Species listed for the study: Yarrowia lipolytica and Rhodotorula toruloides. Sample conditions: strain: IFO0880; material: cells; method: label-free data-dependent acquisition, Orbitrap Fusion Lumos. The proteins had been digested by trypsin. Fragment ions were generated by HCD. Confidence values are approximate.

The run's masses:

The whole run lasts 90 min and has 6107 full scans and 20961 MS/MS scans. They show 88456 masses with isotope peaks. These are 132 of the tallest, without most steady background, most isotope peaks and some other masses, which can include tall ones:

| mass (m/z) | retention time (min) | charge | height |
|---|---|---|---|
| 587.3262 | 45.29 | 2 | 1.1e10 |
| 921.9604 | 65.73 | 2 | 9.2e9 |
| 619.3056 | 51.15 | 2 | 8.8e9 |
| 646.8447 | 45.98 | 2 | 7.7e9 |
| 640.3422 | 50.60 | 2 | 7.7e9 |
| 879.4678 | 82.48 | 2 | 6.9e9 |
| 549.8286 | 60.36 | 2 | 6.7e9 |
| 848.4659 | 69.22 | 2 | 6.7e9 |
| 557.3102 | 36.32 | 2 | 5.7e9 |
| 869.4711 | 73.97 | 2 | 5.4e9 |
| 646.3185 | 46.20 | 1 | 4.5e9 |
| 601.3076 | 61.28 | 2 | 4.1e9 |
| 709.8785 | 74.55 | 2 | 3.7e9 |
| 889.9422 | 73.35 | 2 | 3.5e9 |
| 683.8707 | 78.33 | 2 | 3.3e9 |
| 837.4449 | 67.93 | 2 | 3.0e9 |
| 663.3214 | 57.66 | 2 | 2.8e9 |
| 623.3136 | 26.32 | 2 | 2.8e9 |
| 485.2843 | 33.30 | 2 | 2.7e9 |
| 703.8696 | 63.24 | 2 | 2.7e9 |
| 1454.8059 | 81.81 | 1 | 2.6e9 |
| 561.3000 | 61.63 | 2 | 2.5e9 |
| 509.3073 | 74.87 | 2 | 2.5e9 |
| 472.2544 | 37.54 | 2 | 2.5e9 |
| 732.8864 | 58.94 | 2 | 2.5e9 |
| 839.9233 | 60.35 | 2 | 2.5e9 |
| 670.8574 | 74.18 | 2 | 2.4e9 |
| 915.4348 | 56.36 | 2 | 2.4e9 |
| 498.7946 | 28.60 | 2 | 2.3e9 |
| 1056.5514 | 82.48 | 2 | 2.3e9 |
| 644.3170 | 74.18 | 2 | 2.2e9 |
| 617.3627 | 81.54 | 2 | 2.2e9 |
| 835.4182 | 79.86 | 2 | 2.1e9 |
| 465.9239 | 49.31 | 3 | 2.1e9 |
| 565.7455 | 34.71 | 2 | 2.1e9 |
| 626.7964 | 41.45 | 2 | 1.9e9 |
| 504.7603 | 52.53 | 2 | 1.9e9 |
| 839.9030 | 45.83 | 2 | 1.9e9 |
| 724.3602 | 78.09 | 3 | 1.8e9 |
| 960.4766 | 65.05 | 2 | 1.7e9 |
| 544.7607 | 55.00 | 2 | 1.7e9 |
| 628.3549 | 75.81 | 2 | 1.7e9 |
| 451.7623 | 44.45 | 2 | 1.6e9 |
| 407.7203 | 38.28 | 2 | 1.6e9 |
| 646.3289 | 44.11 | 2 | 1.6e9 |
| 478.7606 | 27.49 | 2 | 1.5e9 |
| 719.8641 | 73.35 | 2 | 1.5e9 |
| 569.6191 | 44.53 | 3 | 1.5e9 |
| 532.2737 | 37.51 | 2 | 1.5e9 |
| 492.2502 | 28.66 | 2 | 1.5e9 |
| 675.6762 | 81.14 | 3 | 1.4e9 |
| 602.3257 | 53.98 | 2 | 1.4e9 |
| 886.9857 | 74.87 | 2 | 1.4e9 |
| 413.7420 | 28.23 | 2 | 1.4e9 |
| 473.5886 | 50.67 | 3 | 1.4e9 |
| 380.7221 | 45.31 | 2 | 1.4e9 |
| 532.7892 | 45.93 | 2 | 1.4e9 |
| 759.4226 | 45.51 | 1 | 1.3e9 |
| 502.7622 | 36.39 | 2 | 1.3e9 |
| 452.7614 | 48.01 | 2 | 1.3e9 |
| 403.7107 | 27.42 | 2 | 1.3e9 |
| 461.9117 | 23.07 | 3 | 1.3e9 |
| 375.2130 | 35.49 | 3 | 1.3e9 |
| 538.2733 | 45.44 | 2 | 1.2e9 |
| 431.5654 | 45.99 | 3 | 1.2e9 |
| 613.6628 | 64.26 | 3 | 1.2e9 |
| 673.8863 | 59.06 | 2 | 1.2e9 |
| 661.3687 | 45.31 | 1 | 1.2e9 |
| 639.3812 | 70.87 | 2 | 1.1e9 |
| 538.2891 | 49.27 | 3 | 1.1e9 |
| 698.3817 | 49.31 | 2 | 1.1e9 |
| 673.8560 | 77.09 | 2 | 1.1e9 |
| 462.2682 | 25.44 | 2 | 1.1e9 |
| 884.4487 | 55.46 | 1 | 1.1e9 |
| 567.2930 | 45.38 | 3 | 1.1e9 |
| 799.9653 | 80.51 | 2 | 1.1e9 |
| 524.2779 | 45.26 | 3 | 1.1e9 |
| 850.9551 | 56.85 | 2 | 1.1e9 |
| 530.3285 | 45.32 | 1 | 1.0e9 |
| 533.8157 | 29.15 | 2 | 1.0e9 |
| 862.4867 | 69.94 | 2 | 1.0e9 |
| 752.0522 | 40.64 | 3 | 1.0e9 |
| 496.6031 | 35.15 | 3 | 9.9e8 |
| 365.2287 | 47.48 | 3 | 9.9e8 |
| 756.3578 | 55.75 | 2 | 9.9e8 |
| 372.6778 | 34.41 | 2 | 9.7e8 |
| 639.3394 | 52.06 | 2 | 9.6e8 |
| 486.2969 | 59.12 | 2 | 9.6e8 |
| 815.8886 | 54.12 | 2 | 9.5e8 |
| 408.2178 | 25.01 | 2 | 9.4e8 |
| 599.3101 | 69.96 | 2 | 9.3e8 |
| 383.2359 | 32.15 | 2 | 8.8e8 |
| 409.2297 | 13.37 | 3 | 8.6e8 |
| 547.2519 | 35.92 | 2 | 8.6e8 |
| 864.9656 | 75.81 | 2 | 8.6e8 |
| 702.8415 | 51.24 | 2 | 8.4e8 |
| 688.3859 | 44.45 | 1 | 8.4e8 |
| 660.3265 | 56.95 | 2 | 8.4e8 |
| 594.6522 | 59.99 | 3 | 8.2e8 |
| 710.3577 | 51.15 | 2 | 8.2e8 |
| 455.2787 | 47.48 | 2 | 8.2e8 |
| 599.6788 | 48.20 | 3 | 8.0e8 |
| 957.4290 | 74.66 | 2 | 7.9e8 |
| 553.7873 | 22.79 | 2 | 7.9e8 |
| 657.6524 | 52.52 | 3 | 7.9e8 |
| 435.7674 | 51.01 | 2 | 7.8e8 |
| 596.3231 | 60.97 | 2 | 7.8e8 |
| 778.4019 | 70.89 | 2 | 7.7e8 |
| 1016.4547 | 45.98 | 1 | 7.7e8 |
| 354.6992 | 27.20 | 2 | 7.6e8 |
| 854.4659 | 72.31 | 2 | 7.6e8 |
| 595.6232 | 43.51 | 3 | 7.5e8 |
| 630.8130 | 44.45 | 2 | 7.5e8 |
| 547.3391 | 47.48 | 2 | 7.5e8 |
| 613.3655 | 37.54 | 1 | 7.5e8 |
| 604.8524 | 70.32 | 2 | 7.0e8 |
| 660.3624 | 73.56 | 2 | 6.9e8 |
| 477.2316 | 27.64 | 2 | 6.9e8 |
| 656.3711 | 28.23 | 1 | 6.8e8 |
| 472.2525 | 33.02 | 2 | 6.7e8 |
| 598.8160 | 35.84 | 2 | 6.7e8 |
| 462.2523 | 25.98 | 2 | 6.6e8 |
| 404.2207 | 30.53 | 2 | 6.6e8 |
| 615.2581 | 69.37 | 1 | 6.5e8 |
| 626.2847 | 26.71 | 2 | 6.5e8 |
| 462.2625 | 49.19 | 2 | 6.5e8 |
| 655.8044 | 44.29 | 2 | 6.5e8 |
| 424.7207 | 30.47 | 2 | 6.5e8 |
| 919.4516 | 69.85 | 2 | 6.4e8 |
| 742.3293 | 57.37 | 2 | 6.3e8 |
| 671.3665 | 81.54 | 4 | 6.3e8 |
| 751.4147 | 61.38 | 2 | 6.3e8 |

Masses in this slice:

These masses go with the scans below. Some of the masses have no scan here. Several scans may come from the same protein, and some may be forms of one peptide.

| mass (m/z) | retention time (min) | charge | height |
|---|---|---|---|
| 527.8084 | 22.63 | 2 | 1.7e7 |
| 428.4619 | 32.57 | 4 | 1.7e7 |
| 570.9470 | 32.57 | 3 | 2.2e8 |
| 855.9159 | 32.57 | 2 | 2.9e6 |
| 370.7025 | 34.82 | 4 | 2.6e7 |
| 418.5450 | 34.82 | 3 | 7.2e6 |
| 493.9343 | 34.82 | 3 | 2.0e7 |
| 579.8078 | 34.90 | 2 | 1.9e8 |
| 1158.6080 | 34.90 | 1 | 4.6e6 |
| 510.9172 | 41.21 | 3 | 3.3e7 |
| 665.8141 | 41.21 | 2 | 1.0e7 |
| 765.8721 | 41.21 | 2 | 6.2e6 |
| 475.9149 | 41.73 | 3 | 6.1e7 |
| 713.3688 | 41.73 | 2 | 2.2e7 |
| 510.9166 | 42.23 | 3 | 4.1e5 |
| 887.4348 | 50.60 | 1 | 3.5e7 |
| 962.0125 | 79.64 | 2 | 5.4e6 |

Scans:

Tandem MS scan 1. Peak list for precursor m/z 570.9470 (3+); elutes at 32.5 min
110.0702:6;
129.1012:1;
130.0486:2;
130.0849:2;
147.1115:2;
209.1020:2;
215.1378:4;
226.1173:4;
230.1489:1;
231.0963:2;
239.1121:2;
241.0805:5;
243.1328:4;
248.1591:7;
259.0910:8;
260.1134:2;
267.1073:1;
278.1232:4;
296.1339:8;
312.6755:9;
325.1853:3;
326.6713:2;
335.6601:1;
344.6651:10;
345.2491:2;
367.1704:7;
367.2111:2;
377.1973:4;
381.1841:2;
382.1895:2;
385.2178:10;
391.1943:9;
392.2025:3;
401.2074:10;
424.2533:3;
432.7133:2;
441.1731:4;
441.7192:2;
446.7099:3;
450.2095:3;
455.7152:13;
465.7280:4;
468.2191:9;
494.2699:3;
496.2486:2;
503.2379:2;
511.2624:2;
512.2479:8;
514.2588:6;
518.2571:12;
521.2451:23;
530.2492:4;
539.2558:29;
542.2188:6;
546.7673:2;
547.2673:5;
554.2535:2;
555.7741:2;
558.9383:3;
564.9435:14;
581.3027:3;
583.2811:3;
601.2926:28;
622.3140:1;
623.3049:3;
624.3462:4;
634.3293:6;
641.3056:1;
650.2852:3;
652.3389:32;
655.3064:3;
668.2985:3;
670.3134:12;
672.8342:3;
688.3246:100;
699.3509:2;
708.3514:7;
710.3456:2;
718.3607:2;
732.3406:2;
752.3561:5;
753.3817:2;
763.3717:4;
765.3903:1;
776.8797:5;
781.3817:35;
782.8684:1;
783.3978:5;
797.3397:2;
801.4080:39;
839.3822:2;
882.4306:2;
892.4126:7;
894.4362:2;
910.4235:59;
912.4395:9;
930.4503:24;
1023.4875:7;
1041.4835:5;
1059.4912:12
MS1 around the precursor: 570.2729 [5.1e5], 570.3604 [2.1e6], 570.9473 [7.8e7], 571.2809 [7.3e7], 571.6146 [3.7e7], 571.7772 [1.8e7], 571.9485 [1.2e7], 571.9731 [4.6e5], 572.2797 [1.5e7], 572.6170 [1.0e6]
Best match: ASHATALEELSSEHTK
Certainty: 99%
Runners-up: -
From: BY PROTMAP: gi|647401328|emb|CDR47500.1| RHTO0S14e04324g1_1 [Rhodosporidium toruloides] (FGENESH: predicted gene_2.675, A0A0K3CAS6)
Ions assigned: 110.0702: imm. H, 129.1012: y1-18, 130.0849: y1-17, 147.1115: y1, 209.1020: int(HA), 215.1378: int(LE-28), 230.1489: y2-18, 231.0963: int(EE-28), 239.1121: int(HT), 241.0805: int(EE-18), 243.1328: int(LE), 248.1591: y2, 259.0910: int(EE), 267.1073: int(EH), 278.1232: b3-18, 296.1339: b3, 326.6713: b7^2, 335.6601: y6-18^2, 344.6651: y6^2, 367.1704: b4, 367.2111: y3-18, 381.1841: int(HATA), 382.1895: b8-18^2, 385.2178: y3, 391.1943: b8^2, 392.2025: y7-18^2, 401.2074: y7^2, 441.1731: int(SSEH), 446.7099: b9-18^2, 450.2095: b5-18, 455.7152: b9^2, 465.7280: y8^2, 468.2191: b5, 496.2486: y4-18, 511.2624: a6, 514.2588: y4, 518.2571: y14^3, 521.2451: b6-18, 530.2492: y9^2, 539.2558: b6, 546.7673: b11-18^2, 547.2673: y15^3, 555.7741: b11^2, 564.9435: prec-18^3, 583.2811: y5-18, 601.2926: y5, 622.3140: y11^2, 624.3462: a7, 634.3293: b7-18, 652.3389: b7, 670.3134: y6-18, 672.8342: y12^2, 688.3246: y6, 699.3509: y13-18^2, 708.3514: y13^2, 732.3406: b14^2, 753.3817: a8, 763.3717: b8-18, 776.8797: y14^2, 781.3817: b8, 782.8684: b15^2, 783.3978: y7-18, 801.4080: y7, 882.4306: a9, 892.4126: b9-18, 910.4235: b9, 912.4395: y8-18, 930.4503: y8, 1041.4835: y9-18, 1059.4912: y9

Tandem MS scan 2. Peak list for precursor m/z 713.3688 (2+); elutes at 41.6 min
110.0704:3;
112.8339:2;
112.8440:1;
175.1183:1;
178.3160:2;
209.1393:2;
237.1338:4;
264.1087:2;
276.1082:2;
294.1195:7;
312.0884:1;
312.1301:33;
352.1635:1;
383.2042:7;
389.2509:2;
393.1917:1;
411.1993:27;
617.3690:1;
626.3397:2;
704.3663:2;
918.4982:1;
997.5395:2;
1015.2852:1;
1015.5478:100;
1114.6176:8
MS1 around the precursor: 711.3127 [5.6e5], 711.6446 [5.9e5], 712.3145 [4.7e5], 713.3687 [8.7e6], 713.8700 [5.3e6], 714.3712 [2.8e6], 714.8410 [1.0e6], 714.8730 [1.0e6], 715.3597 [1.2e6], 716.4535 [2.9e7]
Best match: SSHVPATELDTLR
Certainty: 99%
Runners-up: -
From: BY PROTMAP: gi|647401328|emb|CDR47500.1| RHTO0S14e04324g1_1 [Rhodosporidium toruloides] (FGENESH: predicted gene_2.675, A0A0K3CAS6)
Ions assigned: 110.0704: imm. H, 175.1183: y1, 209.1393: int(HV-28), 237.1338: int(HV), 294.1195: b3-18, 312.1301: b3, 383.2042: a4, 389.2509: y3, 393.1917: b4-18, 411.1993: b4, 617.3690: y5, 626.3397: y11^2, 704.3663: prec-18^2, 918.4982: y8, 997.5395: y9-18, 1015.5478: y9, 1114.6176: y10

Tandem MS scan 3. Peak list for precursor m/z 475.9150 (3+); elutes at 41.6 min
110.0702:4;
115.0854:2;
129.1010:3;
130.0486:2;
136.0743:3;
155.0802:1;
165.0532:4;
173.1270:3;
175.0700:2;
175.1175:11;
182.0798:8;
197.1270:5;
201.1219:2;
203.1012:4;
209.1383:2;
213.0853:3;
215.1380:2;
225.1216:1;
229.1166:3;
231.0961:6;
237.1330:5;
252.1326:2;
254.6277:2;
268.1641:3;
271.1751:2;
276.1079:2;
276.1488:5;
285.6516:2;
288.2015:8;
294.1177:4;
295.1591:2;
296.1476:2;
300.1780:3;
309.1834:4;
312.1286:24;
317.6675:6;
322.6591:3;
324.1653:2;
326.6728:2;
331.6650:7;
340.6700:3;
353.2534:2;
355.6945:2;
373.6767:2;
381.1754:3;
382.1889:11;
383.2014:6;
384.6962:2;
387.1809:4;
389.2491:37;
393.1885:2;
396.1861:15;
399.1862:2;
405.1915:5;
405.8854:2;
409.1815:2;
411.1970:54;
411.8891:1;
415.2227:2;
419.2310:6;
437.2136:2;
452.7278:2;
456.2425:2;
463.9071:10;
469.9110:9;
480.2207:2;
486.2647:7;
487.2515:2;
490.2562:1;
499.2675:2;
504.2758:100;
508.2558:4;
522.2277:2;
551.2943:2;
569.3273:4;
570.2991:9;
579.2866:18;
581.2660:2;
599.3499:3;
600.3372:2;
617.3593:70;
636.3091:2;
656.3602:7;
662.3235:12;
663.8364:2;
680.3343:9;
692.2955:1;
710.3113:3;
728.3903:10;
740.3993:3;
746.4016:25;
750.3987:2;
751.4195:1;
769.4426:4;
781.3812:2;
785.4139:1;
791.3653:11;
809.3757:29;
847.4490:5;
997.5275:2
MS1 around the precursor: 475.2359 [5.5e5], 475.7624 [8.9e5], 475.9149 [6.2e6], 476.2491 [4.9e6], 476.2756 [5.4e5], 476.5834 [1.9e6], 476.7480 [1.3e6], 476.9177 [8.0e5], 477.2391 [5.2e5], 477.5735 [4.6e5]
Same neutral mass as scan 2, at another charge and at about the same time. The peaks in common include that scan's b3, b4, y1, y3 and y5.
Best match: SSHVPATELDTLR
Certainty: 99%
Runners-up: -
From: BY PROTMAP: gi|647401328|emb|CDR47500.1| RHTO0S14e04324g1_1 [Rhodosporidium toruloides] (FGENESH: predicted gene_2.675, A0A0K3CAS6)
Ions assigned: 110.0702: imm. H, 175.0700: b2, 175.1175: y1, 197.1270: int(VP), 201.1219: int(LD-28), 203.1012: int(TE-28), 209.1383: int(HV-28), 213.0853: int(TE-18), 215.1380: int(TL), 229.1166: int(LD), 231.0961: int(TE), 237.1330: int(HV), 254.6277: b5^2, 268.1641: int(VPA), 271.1751: y2-17, 288.2015: y2, 294.1177: b3-18, 300.1780: y5-18^2, 309.1834: y5^2, 312.1286: b3, 324.1653: int(SHV), 331.6650: b7-18^2, 340.6700: b7^2, 383.2014: a4, 389.2491: y3, 393.1885: b4-18, 396.1861: b8-18^2, 399.1862: int(PATE), 405.1915: b8^2, 411.1970: b4, 415.2227: y7-18^2, 452.7278: b9-18^2, 469.9110: prec-18^3, 486.2647: y4-18, 487.2515: y4-17, 499.2675: y9-18^2, 504.2758: y4, 551.2943: a6, 579.2866: b6, 599.3499: y5-18, 600.3372: y5-17, 617.3593: y5, 662.3235: b7-18, 680.3343: b7, 728.3903: y6-18, 746.4016: y6, 781.3812: a8, 791.3653: b8-18, 809.3757: b8, 847.4490: y7, 997.5275: y9-18

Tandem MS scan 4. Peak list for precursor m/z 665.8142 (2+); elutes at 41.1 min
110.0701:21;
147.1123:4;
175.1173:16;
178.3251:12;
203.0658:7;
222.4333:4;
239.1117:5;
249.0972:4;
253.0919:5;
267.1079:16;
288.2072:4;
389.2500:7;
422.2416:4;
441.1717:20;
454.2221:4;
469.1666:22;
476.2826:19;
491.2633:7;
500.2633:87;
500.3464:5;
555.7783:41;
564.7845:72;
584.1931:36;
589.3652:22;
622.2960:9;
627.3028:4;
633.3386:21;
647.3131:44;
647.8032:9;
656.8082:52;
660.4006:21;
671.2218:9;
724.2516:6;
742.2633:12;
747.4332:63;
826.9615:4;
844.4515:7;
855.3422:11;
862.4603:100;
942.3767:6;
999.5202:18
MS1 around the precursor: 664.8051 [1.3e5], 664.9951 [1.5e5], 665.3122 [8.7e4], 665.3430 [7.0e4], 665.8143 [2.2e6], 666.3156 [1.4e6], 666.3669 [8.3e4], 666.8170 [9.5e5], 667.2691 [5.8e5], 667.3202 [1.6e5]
Best match: SDEHDSALSTLR
Certainty: 99%
Runners-up: -
From: BY PROTMAP: gi|647401328|emb|CDR47500.1| RHTO0S14e04324g1_1 [Rhodosporidium toruloides] (FGENESH: predicted gene_2.675, A0A0K3CAS6)
Ions assigned: 110.0701: imm. H, 175.1173: y1, 203.0658: b2, 239.1117: int(EH-28), 249.0972: int(EH-18), 253.0919: int(HD), 267.1079: int(EH), 389.2500: y3, 441.1717: a4, 469.1666: b4, 476.2826: y4, 491.2633: y9-18^2, 500.2633: y9^2, 555.7783: y10-18^2, 564.7845: y10^2, 584.1931: b5, 589.3652: y5, 622.2960: y11^2, 656.8082: prec-18^2, 660.4006: y6, 671.2218: b6, 724.2516: b7-18, 742.2633: b7, 747.4332: y7, 844.4515: y8-18, 855.3422: b8, 862.4603: y8, 942.3767: b9, 999.5202: y9

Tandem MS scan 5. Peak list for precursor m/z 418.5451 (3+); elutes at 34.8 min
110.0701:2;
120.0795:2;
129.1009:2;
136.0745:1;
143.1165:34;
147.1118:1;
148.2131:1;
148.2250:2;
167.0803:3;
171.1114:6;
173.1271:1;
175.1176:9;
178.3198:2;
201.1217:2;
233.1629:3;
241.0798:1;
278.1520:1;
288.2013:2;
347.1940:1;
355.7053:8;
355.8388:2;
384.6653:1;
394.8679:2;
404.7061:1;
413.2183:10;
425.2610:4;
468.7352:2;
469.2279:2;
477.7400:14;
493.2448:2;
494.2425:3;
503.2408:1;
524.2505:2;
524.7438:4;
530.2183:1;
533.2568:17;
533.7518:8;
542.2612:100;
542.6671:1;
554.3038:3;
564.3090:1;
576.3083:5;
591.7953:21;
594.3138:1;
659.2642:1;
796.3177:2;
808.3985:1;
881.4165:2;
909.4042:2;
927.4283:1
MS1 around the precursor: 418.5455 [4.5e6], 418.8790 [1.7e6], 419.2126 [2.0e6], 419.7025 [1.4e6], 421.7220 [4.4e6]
Best match: AVEEDREHLR
Certainty: 99%
Runners-up: -
From: BY PROTMAP: gi|647401328|emb|CDR47500.1| RHTO0S14e04324g1_1 [Rhodosporidium toruloides] (FGENESH: predicted gene_2.675, A0A0K3CAS6)
Ions assigned: 110.0701: imm. H, 143.1165: a2, 171.1114: b2, 175.1176: y1, 288.2013: y2, 347.1940: y5-17^2, 355.7053: y5^2, 394.8679: y9^3, 404.7061: y6-17^2, 413.2183: y6^2, 425.2610: y3, 468.7352: y7-18^2, 469.2279: y7-17^2, 477.7400: y7^2, 530.2183: int(EEDR), 533.2568: y8-18^2, 533.7518: y8-17^2, 542.2612: y8^2, 554.3038: y4, 591.7953: y9^2, 808.3985: y6-17

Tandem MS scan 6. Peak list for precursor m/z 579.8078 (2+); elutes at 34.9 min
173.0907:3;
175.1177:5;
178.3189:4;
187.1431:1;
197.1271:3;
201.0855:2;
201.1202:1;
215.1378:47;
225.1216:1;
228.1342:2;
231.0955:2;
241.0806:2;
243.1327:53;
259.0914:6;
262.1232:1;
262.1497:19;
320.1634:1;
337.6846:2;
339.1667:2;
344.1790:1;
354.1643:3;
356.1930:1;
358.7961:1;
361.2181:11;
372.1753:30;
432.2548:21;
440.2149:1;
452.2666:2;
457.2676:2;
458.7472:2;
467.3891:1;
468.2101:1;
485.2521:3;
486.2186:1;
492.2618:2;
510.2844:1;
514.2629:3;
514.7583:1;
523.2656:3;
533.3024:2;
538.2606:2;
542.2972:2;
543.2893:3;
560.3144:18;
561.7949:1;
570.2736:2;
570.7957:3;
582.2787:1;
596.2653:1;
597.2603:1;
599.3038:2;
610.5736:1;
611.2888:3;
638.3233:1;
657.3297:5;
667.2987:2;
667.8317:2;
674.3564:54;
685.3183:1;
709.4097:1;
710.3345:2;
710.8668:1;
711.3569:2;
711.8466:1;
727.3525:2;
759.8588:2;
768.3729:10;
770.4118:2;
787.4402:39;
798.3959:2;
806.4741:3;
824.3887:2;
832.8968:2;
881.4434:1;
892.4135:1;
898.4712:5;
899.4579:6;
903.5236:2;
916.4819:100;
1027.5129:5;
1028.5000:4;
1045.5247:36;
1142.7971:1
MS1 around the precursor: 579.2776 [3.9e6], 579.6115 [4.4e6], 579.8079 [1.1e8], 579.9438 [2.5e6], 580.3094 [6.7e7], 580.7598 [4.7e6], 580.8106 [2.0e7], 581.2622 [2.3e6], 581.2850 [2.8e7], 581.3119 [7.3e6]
Best match: IEELNQAVSR
Certainty: 99%
Runners-up: -
From: BY PROTMAP: gi|647401328|emb|CDR47500.1| RHTO0S14e04324g1_1 [Rhodosporidium toruloides] (FGENESH: predicted gene_2.675, A0A0K3CAS6)
Ions assigned: 175.1177: y1, 215.1378: a2, 225.1216: b2-18, 228.1342: int(LN), 231.0955: int(EE-28), 241.0806: int(EE-18), 243.1327: b2, 259.0914: int(EE), 262.1497: y2, 337.6846: y6^2, 344.1790: a3, 354.1643: b3-18, 356.1930: int(LNQ), 361.2181: y3, 372.1753: b3, 432.2548: y4, 458.7472: y8^2, 486.2186: int(EELN), 514.2629: y9-18^2, 523.2656: y9^2, 542.2972: y5-18, 543.2893: y5-17, 560.3144: y5, 582.2787: b5-17, 599.3038: b5, 657.3297: y6-17, 674.3564: y6, 710.3345: b6-17, 727.3525: b6, 770.4118: y7-17, 787.4402: y7, 798.3959: b7, 898.4712: y8-18, 899.4579: y8-17, 916.4819: y8, 1027.5129: y9-18, 1028.5000: y9-17, 1045.5247: y9

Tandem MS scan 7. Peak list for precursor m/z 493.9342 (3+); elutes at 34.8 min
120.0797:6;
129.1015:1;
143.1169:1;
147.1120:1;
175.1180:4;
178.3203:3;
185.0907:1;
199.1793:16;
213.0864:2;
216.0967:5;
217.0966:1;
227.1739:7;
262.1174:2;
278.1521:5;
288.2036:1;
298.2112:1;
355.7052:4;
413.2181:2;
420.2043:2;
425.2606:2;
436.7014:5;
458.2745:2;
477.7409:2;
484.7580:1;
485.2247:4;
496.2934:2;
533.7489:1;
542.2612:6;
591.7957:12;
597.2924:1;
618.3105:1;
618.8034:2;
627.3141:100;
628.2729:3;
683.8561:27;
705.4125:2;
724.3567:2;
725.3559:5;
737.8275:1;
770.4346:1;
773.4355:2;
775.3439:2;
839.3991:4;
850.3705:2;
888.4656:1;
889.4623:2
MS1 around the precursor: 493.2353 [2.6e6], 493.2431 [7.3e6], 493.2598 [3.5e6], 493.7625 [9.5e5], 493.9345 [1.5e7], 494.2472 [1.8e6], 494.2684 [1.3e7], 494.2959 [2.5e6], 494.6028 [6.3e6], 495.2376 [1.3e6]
Against scan 5, this peptide measures about 226.17 Da heavier. The two peak together, so the shorter may have broken off the longer in the ion source. Recurring here: scan 5's y1, y2, y3, y5^2, y6^2, y7^2, y8^2 and y9^2.
Best match: LLAVEEDREHLR
Certainty: 99%
Runners-up: -
From: BY PROTMAP: gi|647401328|emb|CDR47500.1| RHTO0S14e04324g1_1 [Rhodosporidium toruloides] (FGENESH: predicted gene_2.675, A0A0K3CAS6)
Ions assigned: 175.1180: y1, 199.1793: a2, 227.1739: b2, 288.2036: y2, 298.2112: b3, 355.7052: y5^2, 413.2181: y6^2, 425.2606: y3, 477.7409: y7^2, 533.7489: y8-17^2, 542.2612: y8^2, 591.7957: y9^2, 618.3105: y10-18^2, 618.8034: y10-17^2, 627.3141: y10^2, 683.8561: y11^2

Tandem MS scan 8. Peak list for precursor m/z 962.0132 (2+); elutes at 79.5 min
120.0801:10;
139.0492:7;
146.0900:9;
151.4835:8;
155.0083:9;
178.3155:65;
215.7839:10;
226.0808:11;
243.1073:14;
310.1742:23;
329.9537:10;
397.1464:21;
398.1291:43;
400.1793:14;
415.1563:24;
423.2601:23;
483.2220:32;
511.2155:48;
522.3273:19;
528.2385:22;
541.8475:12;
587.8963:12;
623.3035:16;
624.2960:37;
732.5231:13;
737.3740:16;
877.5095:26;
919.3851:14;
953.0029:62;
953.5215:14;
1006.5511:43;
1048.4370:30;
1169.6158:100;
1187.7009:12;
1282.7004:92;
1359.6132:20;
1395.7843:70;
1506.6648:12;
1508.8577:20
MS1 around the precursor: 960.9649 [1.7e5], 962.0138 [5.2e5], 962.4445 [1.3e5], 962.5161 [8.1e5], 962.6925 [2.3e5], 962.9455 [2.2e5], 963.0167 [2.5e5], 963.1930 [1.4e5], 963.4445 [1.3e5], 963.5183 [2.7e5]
Best match: QNGDILLYENQLVLYK
Certainty: 99%
Runners-up: -
From: Coatomer subunit zeta (RHTO0S_05e03334g, A0A061B0A6)
Ions assigned: 226.0808: b2-17, 243.1073: b2, 310.1742: y2, 397.1464: b4-18, 398.1291: b4-17, 400.1793: int(NGDI), 415.1563: b4, 423.2601: y3, 511.2155: b5-17, 522.3273: y4, 528.2385: b5, 624.2960: b6-17, 737.3740: b7-17, 877.5095: y7, 953.0029: prec-18^2, 1006.5511: y8, 1169.6158: y9, 1282.7004: y10, 1395.7843: y11, 1508.8577: y12

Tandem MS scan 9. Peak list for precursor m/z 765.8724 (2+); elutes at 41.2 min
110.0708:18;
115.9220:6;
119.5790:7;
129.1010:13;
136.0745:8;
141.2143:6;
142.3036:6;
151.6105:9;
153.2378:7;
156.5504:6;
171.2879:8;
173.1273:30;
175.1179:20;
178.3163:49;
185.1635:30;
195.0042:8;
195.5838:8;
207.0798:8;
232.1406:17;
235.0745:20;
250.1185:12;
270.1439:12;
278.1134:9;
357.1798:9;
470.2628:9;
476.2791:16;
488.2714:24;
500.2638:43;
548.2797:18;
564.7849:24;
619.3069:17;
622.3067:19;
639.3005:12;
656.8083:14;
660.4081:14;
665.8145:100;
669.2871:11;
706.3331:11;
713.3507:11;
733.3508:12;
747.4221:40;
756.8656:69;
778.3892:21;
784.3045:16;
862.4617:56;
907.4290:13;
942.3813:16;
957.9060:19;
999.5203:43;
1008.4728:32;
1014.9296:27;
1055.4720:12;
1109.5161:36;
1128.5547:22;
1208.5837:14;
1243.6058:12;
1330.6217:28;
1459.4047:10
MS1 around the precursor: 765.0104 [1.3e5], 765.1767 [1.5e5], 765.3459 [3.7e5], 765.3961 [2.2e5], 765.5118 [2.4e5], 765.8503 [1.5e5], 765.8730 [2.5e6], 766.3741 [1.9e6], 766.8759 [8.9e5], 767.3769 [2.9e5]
Against scan 4, this peptide measures about 200.12 Da heavier. The two peak together, so the shorter may have broken off the longer in the ion source. The peaks in common include scan 4's y4, y6, y7, y8, y9, y9^2, y10^2 and y11^2. Shifted by that mass: scan 4's b4 to 669.2871 (b6 here), b5 to 784.3045 (b7 here), b7 to 942.3813 (b9 here), b8 to 1055.4720 (b10 here).
Best match: SLSDEHDSALSTLR
Certainty: 99%
Runners-up: -
From: BY PROTMAP: gi|647401328|emb|CDR47500.1| RHTO0S14e04324g1_1 [Rhodosporidium toruloides] (FGENESH: predicted gene_2.675, A0A0K3CAS6)
Ions assigned: 110.0708: imm. H, 173.1273: a2, 175.1179: y1, 270.1439: b3-18, 476.2791: y4, 500.2638: y9^2, 564.7849: y10^2, 622.3067: y11^2, 656.8083: y12-18^2, 660.4081: y6, 665.8145: y12^2, 669.2871: b6, 713.3507: y13-18^2, 747.4221: y7, 756.8656: prec-18^2, 784.3045: b7, 862.4617: y8, 942.3813: b9, 999.5203: y9, 1055.4720: b10, 1128.5547: y10, 1243.6058: y11, 1330.6217: y12

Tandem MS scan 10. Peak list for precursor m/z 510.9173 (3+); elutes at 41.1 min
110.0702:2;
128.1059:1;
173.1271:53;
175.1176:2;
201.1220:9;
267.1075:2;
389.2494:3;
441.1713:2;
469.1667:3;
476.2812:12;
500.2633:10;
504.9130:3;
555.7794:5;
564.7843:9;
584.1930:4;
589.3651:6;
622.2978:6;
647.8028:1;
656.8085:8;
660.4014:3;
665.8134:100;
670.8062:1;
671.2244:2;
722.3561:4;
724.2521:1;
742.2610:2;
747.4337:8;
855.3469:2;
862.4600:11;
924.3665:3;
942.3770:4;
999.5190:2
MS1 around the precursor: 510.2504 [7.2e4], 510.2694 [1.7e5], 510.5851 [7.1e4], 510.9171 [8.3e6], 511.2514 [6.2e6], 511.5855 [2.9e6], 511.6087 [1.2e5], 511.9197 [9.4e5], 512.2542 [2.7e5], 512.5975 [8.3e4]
Same neutral mass as scan 9, at another charge and at about the same time. Recurring here: that scan's y6, y7, y8, y9, y9^2, y10^2, y11^2 and y12^2.
Best match: SLSDEHDSALSTLR
Certainty: 99%
Runners-up: -
From: BY PROTMAP: gi|647401328|emb|CDR47500.1| RHTO0S14e04324g1_1 [Rhodosporidium toruloides] (FGENESH: predicted gene_2.675, A0A0K3CAS6)
Ions assigned: 110.0702: imm. H, 173.1271: a2, 175.1176: y1, 201.1220: b2, 267.1075: int(EH), 389.2494: y3, 469.1667: int(SDEH), 476.2812: y4, 500.2633: y9^2, 504.9130: prec-18^3, 555.7794: y10-18^2, 564.7843: y10^2, 589.3651: y5, 622.2978: y11^2, 656.8085: y12-18^2, 660.4014: y6, 665.8134: y12^2, 722.3561: y13^2, 747.4337: y7, 862.4600: y8, 924.3665: b9-18, 942.3770: b9, 999.5190: y9

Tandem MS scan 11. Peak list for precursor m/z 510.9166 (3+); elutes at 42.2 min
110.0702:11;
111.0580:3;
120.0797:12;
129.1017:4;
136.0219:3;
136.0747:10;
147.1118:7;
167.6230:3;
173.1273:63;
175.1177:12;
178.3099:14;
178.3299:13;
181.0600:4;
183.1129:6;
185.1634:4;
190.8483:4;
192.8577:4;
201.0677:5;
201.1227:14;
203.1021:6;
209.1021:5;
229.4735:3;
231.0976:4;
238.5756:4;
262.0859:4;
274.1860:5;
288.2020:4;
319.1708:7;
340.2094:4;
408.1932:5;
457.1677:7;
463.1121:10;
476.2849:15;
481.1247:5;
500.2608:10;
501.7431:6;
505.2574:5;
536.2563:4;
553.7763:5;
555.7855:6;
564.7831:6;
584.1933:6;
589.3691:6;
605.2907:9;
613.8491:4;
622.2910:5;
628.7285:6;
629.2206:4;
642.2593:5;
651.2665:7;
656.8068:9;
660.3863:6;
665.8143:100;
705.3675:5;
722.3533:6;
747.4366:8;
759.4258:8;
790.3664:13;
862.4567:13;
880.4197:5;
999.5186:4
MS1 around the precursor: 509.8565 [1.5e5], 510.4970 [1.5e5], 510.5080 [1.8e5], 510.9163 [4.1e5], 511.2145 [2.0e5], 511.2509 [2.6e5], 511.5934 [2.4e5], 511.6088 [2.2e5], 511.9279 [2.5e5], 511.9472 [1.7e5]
Same precursor as scan 10. Recurring here: scan 10's y7, y8, y9, y9^2, y10^2, y11^2, y12^2 and y13^2.
Best match: SLSDEHDSALSTLR
Certainty: 99%
Runners-up: -
From: BY PROTMAP: gi|647401328|emb|CDR47500.1| RHTO0S14e04324g1_1 [Rhodosporidium toruloides] (FGENESH: predicted gene_2.675, A0A0K3CAS6)
Ions assigned: 110.0702: imm. H, 173.1273: a2, 175.1177: y1, 183.1129: b2-18, 201.1227: b2, 288.2020: y2, 476.2849: y4, 500.2608: y9^2, 555.7855: y10-18^2, 564.7831: y10^2, 589.3691: y5, 622.2910: y11^2, 651.2665: b6-18, 656.8068: y12-18^2, 665.8143: y12^2, 722.3533: y13^2, 747.4366: y7, 862.4567: y8, 999.5186: y9

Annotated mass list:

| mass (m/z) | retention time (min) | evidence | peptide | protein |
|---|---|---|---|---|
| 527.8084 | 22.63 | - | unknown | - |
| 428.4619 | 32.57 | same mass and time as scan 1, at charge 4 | ASHATALEELSSEHTK | BY PROTMAP: gi|647401328|emb|CDR47500.1| RHTO0S14e04324g1_1 [Rhodosporidium toruloides] (A0A0K3CAS6) |
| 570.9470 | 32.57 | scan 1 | ASHATALEELSSEHTK | BY PROTMAP: gi|647401328|emb|CDR47500.1| RHTO0S14e04324g1_1 [Rhodosporidium toruloides] (A0A0K3CAS6) |
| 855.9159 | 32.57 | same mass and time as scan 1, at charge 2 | ASHATALEELSSEHTK | BY PROTMAP: gi|647401328|emb|CDR47500.1| RHTO0S14e04324g1_1 [Rhodosporidium toruloides] (A0A0K3CAS6) |
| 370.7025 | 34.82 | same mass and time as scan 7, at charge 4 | LLAVEEDREHLR | BY PROTMAP: gi|647401328|emb|CDR47500.1| RHTO0S14e04324g1_1 [Rhodosporidium toruloides] (A0A0K3CAS6) |
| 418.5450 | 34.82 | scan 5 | AVEEDREHLR | BY PROTMAP: gi|647401328|emb|CDR47500.1| RHTO0S14e04324g1_1 [Rhodosporidium toruloides] (A0A0K3CAS6) |
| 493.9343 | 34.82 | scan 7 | LLAVEEDREHLR | BY PROTMAP: gi|647401328|emb|CDR47500.1| RHTO0S14e04324g1_1 [Rhodosporidium toruloides] (A0A0K3CAS6) |
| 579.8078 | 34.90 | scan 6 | IEELNQAVSR | BY PROTMAP: gi|647401328|emb|CDR47500.1| RHTO0S14e04324g1_1 [Rhodosporidium toruloides] (A0A0K3CAS6) |
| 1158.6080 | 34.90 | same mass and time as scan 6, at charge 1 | IEELNQAVSR | BY PROTMAP: gi|647401328|emb|CDR47500.1| RHTO0S14e04324g1_1 [Rhodosporidium toruloides] (A0A0K3CAS6) |
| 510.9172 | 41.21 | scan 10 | SLSDEHDSALSTLR | BY PROTMAP: gi|647401328|emb|CDR47500.1| RHTO0S14e04324g1_1 [Rhodosporidium toruloides] (A0A0K3CAS6) |
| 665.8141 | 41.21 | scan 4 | SDEHDSALSTLR | BY PROTMAP: gi|647401328|emb|CDR47500.1| RHTO0S14e04324g1_1 [Rhodosporidium toruloides] (A0A0K3CAS6) |
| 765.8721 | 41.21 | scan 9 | SLSDEHDSALSTLR | BY PROTMAP: gi|647401328|emb|CDR47500.1| RHTO0S14e04324g1_1 [Rhodosporidium toruloides] (A0A0K3CAS6) |
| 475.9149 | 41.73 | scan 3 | SSHVPATELDTLR | BY PROTMAP: gi|647401328|emb|CDR47500.1| RHTO0S14e04324g1_1 [Rhodosporidium toruloides] (A0A0K3CAS6) |
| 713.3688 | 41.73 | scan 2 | SSHVPATELDTLR | BY PROTMAP: gi|647401328|emb|CDR47500.1| RHTO0S14e04324g1_1 [Rhodosporidium toruloides] (A0A0K3CAS6) |
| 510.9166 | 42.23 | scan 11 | SLSDEHDSALSTLR | BY PROTMAP: gi|647401328|emb|CDR47500.1| RHTO0S14e04324g1_1 [Rhodosporidium toruloides] (A0A0K3CAS6) |
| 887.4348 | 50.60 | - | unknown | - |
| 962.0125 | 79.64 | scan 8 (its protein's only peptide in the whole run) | QNGDILLYENQLVLYK | Coatomer subunit zeta (A0A061B0A6) (rests on one peptide) |

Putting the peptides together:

- Scans 1, 2, 3, 4, 5, 6, 7, 9, 10 and 11: 7 peptides of BY PROTMAP: gi|647401328|emb|CDR47500.1| RHTO0S14e04324g1_1 [Rhodosporidium toruloides] (FGENESH: predicted gene_2.675, A0A0K3CAS6). These scans cover residues 438-450, 537-552, 698-711, 914-925 and 973-982 of its 995 residues.